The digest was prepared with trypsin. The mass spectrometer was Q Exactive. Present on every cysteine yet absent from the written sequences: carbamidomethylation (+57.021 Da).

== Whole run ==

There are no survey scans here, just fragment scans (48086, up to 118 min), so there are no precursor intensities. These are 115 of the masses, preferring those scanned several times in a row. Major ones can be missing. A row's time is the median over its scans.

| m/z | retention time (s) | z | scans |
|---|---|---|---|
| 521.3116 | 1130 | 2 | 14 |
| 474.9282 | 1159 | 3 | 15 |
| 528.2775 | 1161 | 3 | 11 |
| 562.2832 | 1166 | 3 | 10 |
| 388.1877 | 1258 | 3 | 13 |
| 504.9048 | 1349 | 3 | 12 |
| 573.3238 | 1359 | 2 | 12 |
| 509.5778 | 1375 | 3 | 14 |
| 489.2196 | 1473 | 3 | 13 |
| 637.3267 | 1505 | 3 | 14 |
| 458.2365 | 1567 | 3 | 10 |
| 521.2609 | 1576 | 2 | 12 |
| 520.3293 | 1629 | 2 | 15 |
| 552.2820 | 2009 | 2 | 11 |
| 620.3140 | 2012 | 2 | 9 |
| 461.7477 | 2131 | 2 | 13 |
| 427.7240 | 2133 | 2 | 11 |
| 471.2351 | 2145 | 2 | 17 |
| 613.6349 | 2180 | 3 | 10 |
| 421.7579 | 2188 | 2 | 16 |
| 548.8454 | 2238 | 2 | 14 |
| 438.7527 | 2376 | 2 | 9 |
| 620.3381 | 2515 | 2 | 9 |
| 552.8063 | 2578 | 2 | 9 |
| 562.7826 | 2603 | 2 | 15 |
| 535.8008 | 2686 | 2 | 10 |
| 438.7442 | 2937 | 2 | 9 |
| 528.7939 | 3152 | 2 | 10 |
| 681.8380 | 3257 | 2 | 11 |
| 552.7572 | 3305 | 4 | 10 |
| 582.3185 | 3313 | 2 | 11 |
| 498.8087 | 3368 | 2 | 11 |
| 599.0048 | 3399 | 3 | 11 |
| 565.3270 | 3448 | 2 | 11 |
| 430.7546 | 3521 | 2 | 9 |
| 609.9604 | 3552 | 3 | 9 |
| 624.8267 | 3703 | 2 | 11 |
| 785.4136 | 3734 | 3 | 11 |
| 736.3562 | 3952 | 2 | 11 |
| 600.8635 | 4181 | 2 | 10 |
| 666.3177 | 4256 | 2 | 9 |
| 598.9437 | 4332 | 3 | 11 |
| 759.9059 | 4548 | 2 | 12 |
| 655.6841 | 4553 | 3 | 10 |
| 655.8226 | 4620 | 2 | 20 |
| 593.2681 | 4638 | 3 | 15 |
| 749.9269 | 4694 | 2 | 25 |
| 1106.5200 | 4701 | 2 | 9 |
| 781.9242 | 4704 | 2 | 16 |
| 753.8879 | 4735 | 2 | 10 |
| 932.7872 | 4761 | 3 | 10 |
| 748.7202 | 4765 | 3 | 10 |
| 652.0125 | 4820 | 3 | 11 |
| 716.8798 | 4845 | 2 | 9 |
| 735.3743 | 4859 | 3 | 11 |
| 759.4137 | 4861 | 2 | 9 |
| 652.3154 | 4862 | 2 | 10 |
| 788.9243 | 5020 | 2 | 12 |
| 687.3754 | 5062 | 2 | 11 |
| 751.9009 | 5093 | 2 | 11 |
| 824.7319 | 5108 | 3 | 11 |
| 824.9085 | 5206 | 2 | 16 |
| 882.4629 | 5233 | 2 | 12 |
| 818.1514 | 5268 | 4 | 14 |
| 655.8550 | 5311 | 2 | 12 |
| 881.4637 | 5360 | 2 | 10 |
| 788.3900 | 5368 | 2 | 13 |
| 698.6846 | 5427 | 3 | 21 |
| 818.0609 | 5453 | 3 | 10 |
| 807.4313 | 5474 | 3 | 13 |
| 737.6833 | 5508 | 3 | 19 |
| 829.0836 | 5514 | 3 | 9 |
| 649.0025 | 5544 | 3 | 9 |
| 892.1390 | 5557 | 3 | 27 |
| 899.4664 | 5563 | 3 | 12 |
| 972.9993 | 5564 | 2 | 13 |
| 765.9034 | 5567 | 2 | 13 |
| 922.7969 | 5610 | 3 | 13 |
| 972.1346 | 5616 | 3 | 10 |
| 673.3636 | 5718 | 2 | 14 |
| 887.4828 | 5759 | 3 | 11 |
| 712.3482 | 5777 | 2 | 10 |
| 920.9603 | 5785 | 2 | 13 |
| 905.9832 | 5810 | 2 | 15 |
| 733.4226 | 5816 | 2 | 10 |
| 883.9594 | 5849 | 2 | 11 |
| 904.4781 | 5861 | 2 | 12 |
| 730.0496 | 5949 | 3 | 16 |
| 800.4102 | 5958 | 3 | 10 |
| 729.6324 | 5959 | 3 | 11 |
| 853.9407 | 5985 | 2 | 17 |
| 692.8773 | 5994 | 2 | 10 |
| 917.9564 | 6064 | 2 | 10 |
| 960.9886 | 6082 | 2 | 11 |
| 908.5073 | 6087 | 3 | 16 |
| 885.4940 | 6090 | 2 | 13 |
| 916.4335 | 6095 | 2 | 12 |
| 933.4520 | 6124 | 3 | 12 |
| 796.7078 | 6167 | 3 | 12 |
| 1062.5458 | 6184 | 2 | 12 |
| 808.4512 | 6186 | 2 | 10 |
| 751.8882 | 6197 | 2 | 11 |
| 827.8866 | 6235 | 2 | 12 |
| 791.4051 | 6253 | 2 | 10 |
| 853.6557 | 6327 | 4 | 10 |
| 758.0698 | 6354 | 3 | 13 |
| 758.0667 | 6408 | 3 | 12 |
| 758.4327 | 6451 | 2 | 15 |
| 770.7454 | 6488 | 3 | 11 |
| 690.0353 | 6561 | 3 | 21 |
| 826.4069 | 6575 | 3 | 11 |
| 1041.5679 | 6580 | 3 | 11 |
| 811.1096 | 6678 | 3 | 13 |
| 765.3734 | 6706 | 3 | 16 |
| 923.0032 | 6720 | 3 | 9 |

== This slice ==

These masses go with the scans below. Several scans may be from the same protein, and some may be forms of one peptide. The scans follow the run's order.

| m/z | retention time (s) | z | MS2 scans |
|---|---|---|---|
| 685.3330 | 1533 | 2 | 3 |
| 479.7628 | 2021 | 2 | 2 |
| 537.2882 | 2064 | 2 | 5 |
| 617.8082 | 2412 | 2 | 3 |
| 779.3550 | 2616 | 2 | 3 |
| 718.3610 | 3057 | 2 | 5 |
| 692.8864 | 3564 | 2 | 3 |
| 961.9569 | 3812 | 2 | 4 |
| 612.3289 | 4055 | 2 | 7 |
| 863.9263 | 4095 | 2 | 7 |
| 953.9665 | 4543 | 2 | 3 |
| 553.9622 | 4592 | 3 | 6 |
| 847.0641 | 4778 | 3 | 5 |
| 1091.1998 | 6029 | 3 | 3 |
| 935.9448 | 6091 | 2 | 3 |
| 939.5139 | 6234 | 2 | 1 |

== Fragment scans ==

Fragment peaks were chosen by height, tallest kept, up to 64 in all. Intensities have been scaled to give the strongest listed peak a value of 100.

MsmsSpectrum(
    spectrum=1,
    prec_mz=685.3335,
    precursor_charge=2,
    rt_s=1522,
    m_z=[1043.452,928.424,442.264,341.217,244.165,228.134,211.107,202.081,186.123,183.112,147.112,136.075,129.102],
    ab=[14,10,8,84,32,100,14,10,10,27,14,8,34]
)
Possible identities:
1. LNVDENNETPPK, probability 0.99
Labelled peaks: y1-H2O 129.102 | y1 147.112 | b2-NH3 211.107 | b2 228.134 | y2 244.165 | y3 341.217 | y4 442.264 | y8 928.424 | y9 1043.452

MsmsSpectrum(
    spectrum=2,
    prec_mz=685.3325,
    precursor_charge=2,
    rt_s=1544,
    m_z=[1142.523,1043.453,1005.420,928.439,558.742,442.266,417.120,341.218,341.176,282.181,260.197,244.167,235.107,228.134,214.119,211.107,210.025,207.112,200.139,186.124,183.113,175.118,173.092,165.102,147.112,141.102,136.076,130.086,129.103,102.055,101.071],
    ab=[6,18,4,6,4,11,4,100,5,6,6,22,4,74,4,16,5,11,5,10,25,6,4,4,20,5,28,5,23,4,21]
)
Same precursor as scan 1 and at about the same time. Recurring here: that scan's b2, y1, y2, y3, y4, y8 and y9.
Possible identities:
1. LNVDENNETPPK, probability 0.99
Labelled peaks: Imm-E 102.055 | y1-H2O 129.103 | y1-NH3 130.086 | y1 147.112 | int. NV-CO 186.124 | a2 200.139 | b2-NH3 211.107 | int. NV 214.119 | b2 228.134 | y2 244.167 | y3 341.218 | y4 442.266 | y8 928.439 | y9 1043.453 | y10 1142.523

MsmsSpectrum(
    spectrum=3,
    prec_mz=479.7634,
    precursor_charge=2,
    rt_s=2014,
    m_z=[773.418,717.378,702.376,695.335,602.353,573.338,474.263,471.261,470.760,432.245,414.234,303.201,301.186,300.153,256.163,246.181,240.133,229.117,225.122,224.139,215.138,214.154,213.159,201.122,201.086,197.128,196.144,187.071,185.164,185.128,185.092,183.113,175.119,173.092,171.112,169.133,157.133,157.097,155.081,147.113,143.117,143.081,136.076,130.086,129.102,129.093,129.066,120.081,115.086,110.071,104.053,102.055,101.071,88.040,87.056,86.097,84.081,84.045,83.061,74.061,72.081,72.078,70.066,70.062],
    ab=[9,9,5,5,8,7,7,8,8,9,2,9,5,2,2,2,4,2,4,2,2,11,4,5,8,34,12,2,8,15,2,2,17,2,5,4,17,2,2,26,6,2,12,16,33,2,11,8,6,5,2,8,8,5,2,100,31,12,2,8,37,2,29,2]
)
Possible identities:
1. QIDGIEGVK, probability 0.99
Labelled peaks: Imm-V 72.081 | Imm-E-H2O 84.045 | Imm-K-NH3 84.081 | Imm-L/I 86.097 | Imm-D 88.040 | a1 101.071 | Imm-E 102.055 | y1-H2O 129.102 | y1-NH3 130.086 | int. GI-CO 143.117 | y1 147.113 | int. GV 157.097 | int. GI 171.112 | int. EG 187.071 | int. ID-CO 201.122 | a2 214.154 | b2-H2O 224.139 | b2-NH3 225.122 | int. ID 229.117 | y2 246.181 | int. GIE 300.153 | y3 303.201 | y4-H2O 414.234 | y4 432.245 | parent-H2O(2+) 470.760 | parent-H2O(2+) iso1 471.261 | y6 602.353 | b7-H2O 695.335 | y7 717.378

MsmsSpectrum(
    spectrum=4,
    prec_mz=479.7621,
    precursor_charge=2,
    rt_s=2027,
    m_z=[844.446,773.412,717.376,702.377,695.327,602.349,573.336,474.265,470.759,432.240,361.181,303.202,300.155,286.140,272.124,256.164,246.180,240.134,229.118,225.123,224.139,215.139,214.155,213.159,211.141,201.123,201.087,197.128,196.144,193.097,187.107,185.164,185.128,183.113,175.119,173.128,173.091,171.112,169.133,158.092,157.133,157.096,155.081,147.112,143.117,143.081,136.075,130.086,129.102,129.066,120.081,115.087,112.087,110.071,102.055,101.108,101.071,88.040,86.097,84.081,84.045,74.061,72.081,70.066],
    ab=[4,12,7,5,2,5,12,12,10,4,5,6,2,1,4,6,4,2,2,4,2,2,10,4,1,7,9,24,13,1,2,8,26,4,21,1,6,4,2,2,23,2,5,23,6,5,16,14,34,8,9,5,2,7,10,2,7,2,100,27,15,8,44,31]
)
Same precursor as scan 3 and at about the same time. Recurring here: scan 3's y1, y2, y3, y4, y6 and y7.
Possible identities:
1. QIDGIEGVK, probability 0.99
Labelled peaks: Imm-V 72.081 | Imm-E-H2O 84.045 | Imm-K-NH3 84.081 | Imm-L/I 86.097 | Imm-D 88.040 | a1 101.071 | Imm-K 101.108 | Imm-E 102.055 | y1-H2O 129.102 | y1-NH3 130.086 | y1 147.112 | a2 214.155 | b2-H2O 224.139 | b2-NH3 225.123 | y2 246.180 | int. IDG 286.140 | int. GIE 300.155 | y3 303.202 | y4 432.240 | parent-H2O(2+) 470.759 | y6 602.349 | y7 717.376

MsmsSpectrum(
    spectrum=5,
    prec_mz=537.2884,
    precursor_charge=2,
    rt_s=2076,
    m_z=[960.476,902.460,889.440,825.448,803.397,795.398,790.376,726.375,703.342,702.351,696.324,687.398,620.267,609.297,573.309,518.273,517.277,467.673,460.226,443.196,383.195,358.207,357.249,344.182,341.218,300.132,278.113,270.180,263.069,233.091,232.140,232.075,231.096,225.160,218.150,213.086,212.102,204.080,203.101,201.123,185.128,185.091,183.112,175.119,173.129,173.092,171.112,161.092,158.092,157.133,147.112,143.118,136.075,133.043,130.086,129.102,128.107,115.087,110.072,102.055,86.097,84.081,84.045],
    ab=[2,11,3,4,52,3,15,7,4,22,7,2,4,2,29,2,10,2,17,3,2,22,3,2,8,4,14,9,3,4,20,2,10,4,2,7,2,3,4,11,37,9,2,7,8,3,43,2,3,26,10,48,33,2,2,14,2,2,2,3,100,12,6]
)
Possible identities:
1. IAVGLM(+15.99)DPNK, probability 0.95
Labelled peaks: Imm-K-NH3 84.081 | Imm-L/I 86.097 | y1-H2O 129.102 | y1-NH3 130.086 | y1 147.112 | a2 157.133 | b2 185.128 | b4 341.218 | y3 358.207 | y5 620.267 | y7-CH4SO 726.375 | y7 790.376 | b8-H2O 795.398 | y8-CH4SO 825.448 | y8 889.440 | y9 960.476
Probably co-isolated: GLVTEINNGR (2+), giving b2 171.112 | y1 175.119 | y2 232.140 | b3 270.180 | y4 460.226 | y5 573.309 | y6 702.351 | y7 803.397

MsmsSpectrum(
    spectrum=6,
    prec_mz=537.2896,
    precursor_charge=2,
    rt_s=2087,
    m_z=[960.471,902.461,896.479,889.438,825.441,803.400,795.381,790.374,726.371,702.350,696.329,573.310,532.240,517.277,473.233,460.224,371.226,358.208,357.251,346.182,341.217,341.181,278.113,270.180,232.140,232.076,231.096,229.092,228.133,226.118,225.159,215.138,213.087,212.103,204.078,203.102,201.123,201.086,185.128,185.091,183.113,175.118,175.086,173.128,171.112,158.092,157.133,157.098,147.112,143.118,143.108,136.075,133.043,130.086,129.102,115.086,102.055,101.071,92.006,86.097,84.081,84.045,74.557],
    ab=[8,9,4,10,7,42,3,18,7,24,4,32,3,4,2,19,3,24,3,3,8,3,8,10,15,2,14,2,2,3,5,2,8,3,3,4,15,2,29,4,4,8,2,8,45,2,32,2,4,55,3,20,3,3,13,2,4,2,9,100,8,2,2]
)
The same precursor as scan 5 and at about the same time. Recurring here: that scan's b2, b4, y1, y3, y7, y8 and y9.
Possible identities:
1. IAVGLM(+15.99)DPNK, probability 0.90
Labelled peaks: Imm-K-NH3 84.081 | Imm-L/I 86.097 | y1-H2O 129.102 | y1-NH3 130.086 | y1 147.112 | a2 157.133 | b2 185.128 | int. AVG 228.133 | y3-NH3 341.181 | b4 341.217 | y3 358.208 | y4 473.233 | y7-CH4SO 726.371 | y7 790.374 | y8-CH4SO 825.441 | y8 889.438 | y9-CH4SO 896.479 | y9 960.471
Probably co-isolated: GLVTEINNGR (2+), giving b2 171.112 | y1 175.118 | y2 232.140 | b3 270.180 | y3 346.182 | b4 371.226 | y4 460.224 | y5 573.310 | y6 702.350 | y7 803.400 | y8 902.461

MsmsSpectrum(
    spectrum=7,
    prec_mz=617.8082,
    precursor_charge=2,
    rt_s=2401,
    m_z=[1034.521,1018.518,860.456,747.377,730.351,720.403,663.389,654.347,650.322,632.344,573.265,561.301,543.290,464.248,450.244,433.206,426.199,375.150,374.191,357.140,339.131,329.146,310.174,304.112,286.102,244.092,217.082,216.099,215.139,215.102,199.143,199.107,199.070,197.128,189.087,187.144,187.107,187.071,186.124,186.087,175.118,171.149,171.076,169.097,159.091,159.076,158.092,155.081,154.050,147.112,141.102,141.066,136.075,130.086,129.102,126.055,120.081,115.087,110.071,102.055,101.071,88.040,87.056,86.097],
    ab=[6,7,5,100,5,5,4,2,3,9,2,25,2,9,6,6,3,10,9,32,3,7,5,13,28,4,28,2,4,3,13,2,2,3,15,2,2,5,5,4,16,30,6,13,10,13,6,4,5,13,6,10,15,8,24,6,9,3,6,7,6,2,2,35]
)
Possible identities:
1. SESAIPAEQFR, probability 0.99
Labelled peaks: Imm-L/I 86.097 | Imm-Q 101.071 | Imm-E 102.055 | Imm-F 120.081 | int. SA-H2O 141.066 | int. PA-CO 141.102 | y1-NH3 158.092 | int. SA 159.076 | int. PA 169.097 | y1 175.118 | a2 189.087 | b2-H2O 199.070 | b2 217.082 | b3-H2O 286.102 | b3 304.112 | int. AEQ 329.146 | b4-H2O 357.140 | y6(2+) 374.191 | b4 375.150 | int. PAEQ 426.199 | y3 450.244 | int. PAEQF 573.265 | y5 650.322 | y6-NH3 730.351 | y6 747.377 | y7 860.456 | y9 1018.518

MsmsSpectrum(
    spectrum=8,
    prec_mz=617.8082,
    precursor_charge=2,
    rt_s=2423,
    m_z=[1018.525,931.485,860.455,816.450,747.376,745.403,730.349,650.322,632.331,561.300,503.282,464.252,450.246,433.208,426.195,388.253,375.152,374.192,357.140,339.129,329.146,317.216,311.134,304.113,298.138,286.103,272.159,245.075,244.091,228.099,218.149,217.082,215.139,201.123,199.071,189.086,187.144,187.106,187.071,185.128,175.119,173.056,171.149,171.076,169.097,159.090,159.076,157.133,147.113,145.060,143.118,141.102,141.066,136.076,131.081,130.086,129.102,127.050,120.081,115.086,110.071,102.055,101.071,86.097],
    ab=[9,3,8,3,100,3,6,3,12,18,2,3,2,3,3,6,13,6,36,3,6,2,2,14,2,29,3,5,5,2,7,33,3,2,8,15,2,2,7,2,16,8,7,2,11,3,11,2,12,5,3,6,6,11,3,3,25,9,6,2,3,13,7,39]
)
The same precursor as scan 7 and at about the same time. Shared peaks include that scan's b4, y1, y3, y5, y6, y6(2+), y7 and y9.
Possible identities:
1. SESAIPAEQFR, probability 0.99
Labelled peaks: Imm-L/I 86.097 | Imm-Q 101.071 | Imm-E 102.055 | Imm-F 120.081 | int. SA-CO 131.081 | int. SA-H2O 141.066 | int. PA-CO 141.102 | int. AI-CO 157.133 | int. SA 159.076 | int. PA 169.097 | y1 175.119 | int. AI 185.128 | a2 189.086 | b2-H2O 199.071 | b2 217.082 | int. SAI 272.159 | b3-H2O 286.103 | int. PAE 298.138 | b3 304.113 | int. AEQ-H2O 311.134 | int. AEQ 329.146 | b4-H2O 357.140 | y6(2+) 374.192 | b4 375.152 | int. PAEQ 426.195 | y3 450.246 | y5 650.322 | y6-NH3 730.349 | y6 747.376 | y7 860.455 | y8 931.485 | y9 1018.525

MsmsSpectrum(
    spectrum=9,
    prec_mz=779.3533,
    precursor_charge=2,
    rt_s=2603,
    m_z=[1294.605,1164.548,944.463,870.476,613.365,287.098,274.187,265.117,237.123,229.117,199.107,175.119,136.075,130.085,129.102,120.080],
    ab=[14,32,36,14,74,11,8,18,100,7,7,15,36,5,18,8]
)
Possible identities:
1. TYEGYSEDPEIVR, probability 0.99
Labelled peaks: Imm-Y 136.075 | y1 175.119 | a2 237.123 | b2 265.117 | y2 274.187 | y5 613.365 | y8 944.463 | y10 1164.548

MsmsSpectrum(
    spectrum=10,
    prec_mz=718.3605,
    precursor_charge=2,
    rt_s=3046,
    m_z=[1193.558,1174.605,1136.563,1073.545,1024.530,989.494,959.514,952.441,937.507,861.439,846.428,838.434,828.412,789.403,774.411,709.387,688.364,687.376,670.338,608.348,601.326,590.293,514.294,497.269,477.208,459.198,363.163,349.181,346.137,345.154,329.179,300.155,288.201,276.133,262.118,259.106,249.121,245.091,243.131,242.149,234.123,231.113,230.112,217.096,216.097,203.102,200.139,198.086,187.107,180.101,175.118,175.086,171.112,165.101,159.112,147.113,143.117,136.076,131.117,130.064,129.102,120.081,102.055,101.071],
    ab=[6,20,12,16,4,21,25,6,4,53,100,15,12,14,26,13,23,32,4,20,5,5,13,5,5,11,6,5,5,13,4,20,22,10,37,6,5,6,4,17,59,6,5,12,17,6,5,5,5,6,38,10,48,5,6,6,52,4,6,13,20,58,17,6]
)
Possible identities:
1. NFTNIGTSSPELR, probability 0.99
Labelled peaks: Imm-E 102.055 | Imm-F 120.081 | int. IG-CO 143.117 | int. IG 171.112 | y1 175.118 | int. TN-H2O 198.086 | int. TN 216.097 | int. FT-H2O 231.113 | a2 234.123 | int. EL 243.131 | b2-NH3 245.091 | int. FT 249.121 | b2 262.118 | y2 288.201 | int. TNI 329.179 | b3-H2O 345.154 | b3-NH3 346.137 | b3 363.163 | b4-H2O 459.198 | b4 477.208 | y4-NH3 497.269 | y4 514.294 | b5 590.293 | y5 601.326 | y6 688.364 | y7 789.403 | y8-H2O 828.412 | y8 846.428 | y9 959.514 | y10 1073.545 | y11 1174.605

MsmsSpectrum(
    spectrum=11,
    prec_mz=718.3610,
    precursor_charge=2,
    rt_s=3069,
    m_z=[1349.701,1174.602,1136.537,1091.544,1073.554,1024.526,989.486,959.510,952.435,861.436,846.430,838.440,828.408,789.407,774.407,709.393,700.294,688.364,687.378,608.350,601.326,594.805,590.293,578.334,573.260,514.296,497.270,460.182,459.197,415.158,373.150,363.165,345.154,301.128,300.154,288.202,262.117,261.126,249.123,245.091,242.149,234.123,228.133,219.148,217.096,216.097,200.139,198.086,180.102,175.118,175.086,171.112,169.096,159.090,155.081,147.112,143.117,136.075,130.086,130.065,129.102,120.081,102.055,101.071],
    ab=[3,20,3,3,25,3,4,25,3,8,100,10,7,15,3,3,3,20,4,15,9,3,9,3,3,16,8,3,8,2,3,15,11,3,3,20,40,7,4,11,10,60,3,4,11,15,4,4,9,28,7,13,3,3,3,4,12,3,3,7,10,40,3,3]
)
Same precursor as scan 10 and at about the same time. Recurring here: that scan's y4, y5, y6, y7, y8, y9, y10 and y11.
Possible identities:
1. NFTNIGTSSPELR, probability 0.99
Labelled peaks: Imm-E 102.055 | Imm-F 120.081 | int. IG-CO 143.117 | int. IG 171.112 | y1 175.118 | int. TN-H2O 198.086 | int. NI-CO 200.139 | int. TN 216.097 | int. NI 228.133 | a2 234.123 | b2-NH3 245.091 | int. FT 249.123 | b2 262.117 | y2 288.202 | b3-H2O 345.154 | b3 363.165 | b4-H2O 459.197 | b4-NH3 460.182 | y4-NH3 497.270 | y4 514.296 | b5-NH3 573.260 | b5 590.293 | y5 601.326 | y6 688.364 | y7 789.407 | y8 846.430 | y9 959.510 | y10 1073.554 | y11 1174.602

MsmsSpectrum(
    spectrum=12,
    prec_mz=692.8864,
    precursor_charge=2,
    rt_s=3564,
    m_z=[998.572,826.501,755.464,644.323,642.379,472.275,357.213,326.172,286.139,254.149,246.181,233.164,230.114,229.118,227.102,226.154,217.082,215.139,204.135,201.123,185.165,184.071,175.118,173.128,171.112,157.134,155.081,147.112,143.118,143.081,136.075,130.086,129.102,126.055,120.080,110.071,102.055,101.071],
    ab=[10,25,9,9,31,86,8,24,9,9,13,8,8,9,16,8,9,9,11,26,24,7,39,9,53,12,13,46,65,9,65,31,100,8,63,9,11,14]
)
Possible identities:
1. VADTTAAIGLPEVK, probability 0.99
Labelled peaks: Imm-E 102.055 | y1-H2O 129.102 | y1-NH3 130.086 | int. AA 143.081 | a2 143.118 | y1 147.112 | b2 171.112 | int. EV-CO 201.123 | int. DT 217.082 | int. PE 227.102 | int. EV 229.118 | y2 246.181 | b3 286.139 | int. PEV 326.172 | y3-H2O 357.213 | y4 472.275 | y6 642.379 | y7 755.464 | y8 826.501

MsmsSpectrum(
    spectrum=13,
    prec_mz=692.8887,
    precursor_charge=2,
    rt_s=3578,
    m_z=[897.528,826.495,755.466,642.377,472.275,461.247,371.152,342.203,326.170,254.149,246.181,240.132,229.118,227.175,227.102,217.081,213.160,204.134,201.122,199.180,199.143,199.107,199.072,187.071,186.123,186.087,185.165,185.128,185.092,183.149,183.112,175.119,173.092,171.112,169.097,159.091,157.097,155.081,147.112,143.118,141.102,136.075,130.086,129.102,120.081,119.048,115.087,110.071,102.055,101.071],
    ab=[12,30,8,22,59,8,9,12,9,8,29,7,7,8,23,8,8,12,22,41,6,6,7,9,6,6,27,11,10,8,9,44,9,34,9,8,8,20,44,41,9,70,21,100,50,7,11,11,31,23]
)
Same precursor as scan 12 and at about the same time. Shared peaks include that scan's b2, y1, y2, y4, y6, y7 and y8.
Possible identities:
1. VADTTAAIGLPEVK, probability 0.99
Labelled peaks: Imm-E 102.055 | y1-H2O 129.102 | y1-NH3 130.086 | a2 143.118 | y1 147.112 | b2 171.112 | y2 246.181 | int. PEV 326.170 | y4 472.275 | y6 642.377 | y7 755.466 | y8 826.495 | y9 897.528

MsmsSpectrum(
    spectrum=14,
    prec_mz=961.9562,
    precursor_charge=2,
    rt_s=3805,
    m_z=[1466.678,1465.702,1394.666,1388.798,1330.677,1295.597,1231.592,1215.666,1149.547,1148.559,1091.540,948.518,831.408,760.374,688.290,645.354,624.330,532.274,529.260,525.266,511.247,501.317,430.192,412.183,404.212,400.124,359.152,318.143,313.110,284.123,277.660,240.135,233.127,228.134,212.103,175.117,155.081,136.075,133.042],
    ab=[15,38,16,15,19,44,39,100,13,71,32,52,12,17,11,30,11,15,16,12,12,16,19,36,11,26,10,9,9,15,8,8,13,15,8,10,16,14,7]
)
Possible identities:
1. DSVGAVVM(+15.99)GPYADLQEGAK, probability 0.90
Labelled peaks: Imm-Y 136.075 | int. GP 155.081 | int. VGA 228.134 | b3-H2O 284.123 | int. GPY 318.143 | b4 359.152 | y4 404.212 | b5-H2O 412.183 | b5 430.192 | b6-H2O 511.247 | b6 529.260 | y5 532.274 | y6 645.354 | y7 760.374 | y8 831.408 | y10 1091.540 | y11 1148.559 | y12-CH4SO 1231.592 | y12 1295.597 | y13 1394.666

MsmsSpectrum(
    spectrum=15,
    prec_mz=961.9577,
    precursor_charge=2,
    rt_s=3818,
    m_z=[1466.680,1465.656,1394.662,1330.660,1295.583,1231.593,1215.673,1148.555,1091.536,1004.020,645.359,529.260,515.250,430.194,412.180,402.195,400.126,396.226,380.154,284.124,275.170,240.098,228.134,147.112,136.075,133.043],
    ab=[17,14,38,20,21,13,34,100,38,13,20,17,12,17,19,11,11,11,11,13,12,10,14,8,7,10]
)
The same precursor as scan 14 and at about the same time. Recurring here: that scan's b5, b6, y6, y10, y11, y12 and y13.
Possible identities:
1. DSVGAVVM(+15.99)GPYADLQEGAK, probability 0.90
Labelled peaks: Imm-Y 136.075 | y1 147.112 | int. VGA 228.134 | y3 275.170 | b3-H2O 284.124 | a5 402.195 | b5-H2O 412.180 | b5 430.194 | y5-NH3 515.250 | b6 529.260 | y6 645.359 | y10 1091.536 | y11 1148.555 | y12-CH4SO 1231.593 | y12 1295.583 | y13-CH4SO 1330.660 | y13 1394.662

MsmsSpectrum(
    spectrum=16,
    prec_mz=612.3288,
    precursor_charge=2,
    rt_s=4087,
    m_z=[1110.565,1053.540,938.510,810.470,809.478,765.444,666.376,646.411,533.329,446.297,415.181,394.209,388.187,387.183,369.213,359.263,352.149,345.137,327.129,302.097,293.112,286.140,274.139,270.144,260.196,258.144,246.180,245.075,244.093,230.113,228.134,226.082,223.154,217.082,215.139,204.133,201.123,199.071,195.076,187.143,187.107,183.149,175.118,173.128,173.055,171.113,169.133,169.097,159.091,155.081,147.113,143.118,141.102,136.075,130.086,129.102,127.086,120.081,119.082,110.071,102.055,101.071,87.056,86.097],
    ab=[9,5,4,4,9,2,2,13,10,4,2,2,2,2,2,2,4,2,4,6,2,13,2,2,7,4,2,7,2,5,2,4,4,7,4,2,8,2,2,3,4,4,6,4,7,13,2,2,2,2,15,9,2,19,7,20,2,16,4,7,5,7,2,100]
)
Possible identities:
1. LGDEYLSSVIK, probability 0.99
Labelled peaks: Imm-L/I 86.097 | Imm-E 102.055 | y1-H2O 129.102 | y1-NH3 130.086 | Imm-Y 136.075 | a2 143.118 | y1 147.113 | int. SV-H2O 169.097 | b2 171.113 | int. GD 173.055 | int. LS-CO 173.128 | int. SV 187.107 | int. LS 201.123 | int. DE-CO 217.082 | int. DE 245.075 | a3 258.144 | y2 260.196 | int. SSV 274.139 | b3 286.140 | int. EY 293.112 | int. GDE 302.097 | y3 359.263 | b4 415.181 | y4 446.297 | y5 533.329 | y6 646.411 | y7 809.478 | y8 938.510 | y9 1053.540 | y10 1110.565

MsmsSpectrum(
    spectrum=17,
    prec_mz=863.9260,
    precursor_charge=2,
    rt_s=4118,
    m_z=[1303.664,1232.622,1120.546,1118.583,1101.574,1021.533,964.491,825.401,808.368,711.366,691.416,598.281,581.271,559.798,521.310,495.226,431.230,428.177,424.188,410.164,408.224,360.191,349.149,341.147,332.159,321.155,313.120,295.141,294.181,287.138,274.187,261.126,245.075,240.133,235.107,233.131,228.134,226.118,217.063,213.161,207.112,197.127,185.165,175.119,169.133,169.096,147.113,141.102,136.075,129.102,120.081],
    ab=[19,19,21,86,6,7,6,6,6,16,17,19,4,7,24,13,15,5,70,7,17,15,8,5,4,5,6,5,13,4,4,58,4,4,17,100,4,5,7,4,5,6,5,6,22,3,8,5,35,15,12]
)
Possible identities:
1. M(+15.99)IYANPGSADAVINFK, probability 0.99
Labelled peaks: Imm-F 120.081 | y1-H2O 129.102 | Imm-Y 136.075 | y1 147.113 | int. VI-CO 185.165 | b2-CH4SO 197.127 | int. YA-CO 207.112 | int. VI 213.161 | int. IN 228.134 | a2 233.131 | int. YA 235.107 | b2 261.126 | y2 294.181 | int. YAN 349.149 | b3-CH4SO 360.191 | y3 408.224 | b3 424.188 | int. PGSAD 428.177 | b4-CH4SO 431.230 | b4 495.226 | y4 521.310 | y11(2+) 559.798 | y6 691.416 | y10 1021.533 | y11 1118.583 | y12 1232.622 | y13 1303.664

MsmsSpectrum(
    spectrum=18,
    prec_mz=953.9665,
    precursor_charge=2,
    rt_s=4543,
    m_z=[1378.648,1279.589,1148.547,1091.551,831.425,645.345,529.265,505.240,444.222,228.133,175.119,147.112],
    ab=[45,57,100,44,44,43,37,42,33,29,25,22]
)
Compared with scan 14, the neutral mass is about 15.98 Da lighter. The peaks in common include that scan's b6, y6, y8, y10 and y11.
Possible identities:
1. DSVGAVVMGPYADLQEGAK, probability 0.90
Labelled peaks: y1 147.112 | int. VGA 228.133 | b6 529.265 | y6 645.345 | y8 831.425 | y10 1091.551 | y11 1148.547 | y12 1279.589 | y13 1378.648

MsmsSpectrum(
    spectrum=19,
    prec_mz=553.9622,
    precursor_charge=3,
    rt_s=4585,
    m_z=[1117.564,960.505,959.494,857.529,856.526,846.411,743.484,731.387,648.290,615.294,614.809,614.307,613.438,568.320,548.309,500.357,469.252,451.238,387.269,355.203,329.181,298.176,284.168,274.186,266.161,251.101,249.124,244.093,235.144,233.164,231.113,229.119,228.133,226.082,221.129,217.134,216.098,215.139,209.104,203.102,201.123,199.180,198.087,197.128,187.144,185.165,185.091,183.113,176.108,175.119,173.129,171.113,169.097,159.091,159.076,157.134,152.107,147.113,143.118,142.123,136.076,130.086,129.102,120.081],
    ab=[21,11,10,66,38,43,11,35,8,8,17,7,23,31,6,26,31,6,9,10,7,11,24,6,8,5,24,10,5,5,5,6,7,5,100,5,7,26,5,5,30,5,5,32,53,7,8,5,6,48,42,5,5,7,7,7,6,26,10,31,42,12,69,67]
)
Possible identities:
1. ITTVQSAIDYVNAHK, probability 0.99
Labelled peaks: y1-H2O 129.102 | y1-NH3 130.086 | Imm-Y 136.076 | y1 147.113 | a2 187.144 | b2-H2O 197.128 | b2 215.139 | y2-H2O 266.161 | y2 284.168 | b3-H2O 298.176 | int. TVQ 329.181 | y4-H2O 451.238 | y4 469.252 | y5 568.320 | y11-H2O(2+) 614.307 | y6 731.387 | y7 846.411 | y8 959.494 | y8 iso1 960.505 | y10 1117.564

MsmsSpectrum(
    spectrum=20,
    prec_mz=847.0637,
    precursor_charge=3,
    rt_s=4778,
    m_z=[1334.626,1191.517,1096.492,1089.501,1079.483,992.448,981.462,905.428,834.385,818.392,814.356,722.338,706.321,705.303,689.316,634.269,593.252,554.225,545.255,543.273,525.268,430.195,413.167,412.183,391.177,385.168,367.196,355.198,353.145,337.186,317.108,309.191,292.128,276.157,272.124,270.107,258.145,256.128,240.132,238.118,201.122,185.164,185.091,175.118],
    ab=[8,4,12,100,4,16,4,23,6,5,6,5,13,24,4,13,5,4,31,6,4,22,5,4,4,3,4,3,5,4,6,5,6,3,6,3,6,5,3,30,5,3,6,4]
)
Possible identities:
1. ISNDLYQFDPGTVPSSLANEDEK, probability 0.99
Labelled peaks: int. PS 185.091 | b2 201.122 | int. PGT-H2O 238.118 | int. PGT 256.128 | y2-H2O 258.145 | int. DPG 270.107 | int. PSS 272.124 | y2 276.157 | int. YQ 292.128 | int. SND 317.108 | int. PGTV 355.198 | y3 391.177 | b4-H2O 412.183 | b4-NH3 413.167 | b4 430.195 | b5-H2O 525.268 | b5 543.273 | y10(2+) 545.255 | int. YQFD 554.225 | y5 634.269 | b6-NH3 689.316 | y6 705.303 | y14(2+) 722.338 | y7 818.392 | b7 834.385 | y8 905.428 | b8 981.462 | y9 992.448 | b9-NH3 1079.483 | y10 1089.501 | b9 1096.492

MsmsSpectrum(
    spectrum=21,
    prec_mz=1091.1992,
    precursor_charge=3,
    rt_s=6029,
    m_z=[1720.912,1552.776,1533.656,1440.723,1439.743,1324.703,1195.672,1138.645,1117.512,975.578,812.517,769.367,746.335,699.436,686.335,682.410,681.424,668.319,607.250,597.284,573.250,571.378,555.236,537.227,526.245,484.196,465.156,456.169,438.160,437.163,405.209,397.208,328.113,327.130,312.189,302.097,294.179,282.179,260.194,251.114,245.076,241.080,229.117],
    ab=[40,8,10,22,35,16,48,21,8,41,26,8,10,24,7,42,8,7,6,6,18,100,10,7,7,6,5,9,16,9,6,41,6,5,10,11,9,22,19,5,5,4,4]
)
Possible identities: no peptide assigned

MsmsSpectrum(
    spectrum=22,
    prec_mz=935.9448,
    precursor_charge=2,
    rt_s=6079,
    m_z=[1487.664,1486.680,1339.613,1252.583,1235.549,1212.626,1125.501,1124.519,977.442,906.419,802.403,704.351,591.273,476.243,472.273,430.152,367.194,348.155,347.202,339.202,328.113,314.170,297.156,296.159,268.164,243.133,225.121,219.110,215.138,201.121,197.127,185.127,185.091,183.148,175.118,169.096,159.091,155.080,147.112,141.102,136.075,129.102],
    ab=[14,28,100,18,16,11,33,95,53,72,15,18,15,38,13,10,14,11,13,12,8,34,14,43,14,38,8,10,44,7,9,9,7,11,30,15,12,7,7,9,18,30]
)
Possible identities:
1. ELAAFSQFASDLDEATR, probability 0.99
Labelled peaks: y1 175.118 | int. LA 185.127 | a2 215.138 | int. AF 219.110 | b2-H2O 225.121 | b2 243.133 | b3-H2O 296.159 | b3 314.170 | y3 347.202 | b4-H2O 367.194 | y4 476.243 | y5 591.273 | y6 704.351 | y8 906.419 | y9 977.442 | y10 1124.519 | y11-NH3 1235.549 | y11 1252.583 | y12 1339.613 | y13 1486.680

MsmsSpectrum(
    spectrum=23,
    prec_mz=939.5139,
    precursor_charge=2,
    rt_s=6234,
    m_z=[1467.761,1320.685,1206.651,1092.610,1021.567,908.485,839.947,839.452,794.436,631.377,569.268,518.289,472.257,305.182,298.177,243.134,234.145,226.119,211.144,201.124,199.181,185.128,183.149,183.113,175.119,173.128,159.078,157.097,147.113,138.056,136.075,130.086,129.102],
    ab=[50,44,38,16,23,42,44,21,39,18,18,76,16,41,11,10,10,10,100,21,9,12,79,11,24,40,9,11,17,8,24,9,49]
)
Possible identities:
1. TVPLFNNALNYIGGVASK, probability 0.99
Labelled peaks: y1-H2O 129.102 | y1-NH3 130.086 | Imm-Y 136.075 | y1 147.113 | int. GV 157.097 | int. AS 159.078 | a2 173.128 | b2-H2O 183.113 | int. PL-CO 183.149 | int. AL 185.128 | b2 201.124 | int. PL 211.144 | y2 234.145 | b3 298.177 | y3 305.182 | int. PLFN 472.257 | y6 518.289 | y7 631.377 | y8 794.436 | y16(2+) 839.452 | y9 908.485 | y10 1021.567 | y11 1092.610 | y12 1206.651 | y13 1320.685 | y14 1467.761

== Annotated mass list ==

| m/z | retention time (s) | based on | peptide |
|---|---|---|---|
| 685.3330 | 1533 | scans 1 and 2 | LNVDENNETPPK |
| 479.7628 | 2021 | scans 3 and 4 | QIDGIEGVK |
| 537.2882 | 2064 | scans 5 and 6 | IAVGLM(+15.99)DPNK |
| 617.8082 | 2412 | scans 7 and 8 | SESAIPAEQFR |
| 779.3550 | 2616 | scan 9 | TYEGYSEDPEIVR |
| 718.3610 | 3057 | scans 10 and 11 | NFTNIGTSSPELR |
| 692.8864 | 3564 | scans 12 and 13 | VADTTAAIGLPEVK |
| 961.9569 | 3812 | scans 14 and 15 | DSVGAVVM(+15.99)GPYADLQEGAK |
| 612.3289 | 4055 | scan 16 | LGDEYLSSVIK |
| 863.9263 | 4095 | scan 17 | M(+15.99)IYANPGSADAVINFK |
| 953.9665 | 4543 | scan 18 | DSVGAVVMGPYADLQEGAK |
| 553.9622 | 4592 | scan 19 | ITTVQSAIDYVNAHK |
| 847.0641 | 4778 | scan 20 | ISNDLYQFDPGTVPSSLANEDEK |
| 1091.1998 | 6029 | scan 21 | not assigned |
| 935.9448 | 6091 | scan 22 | ELAAFSQFASDLDEATR |
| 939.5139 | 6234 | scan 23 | TVPLFNNALNYIGGVASK |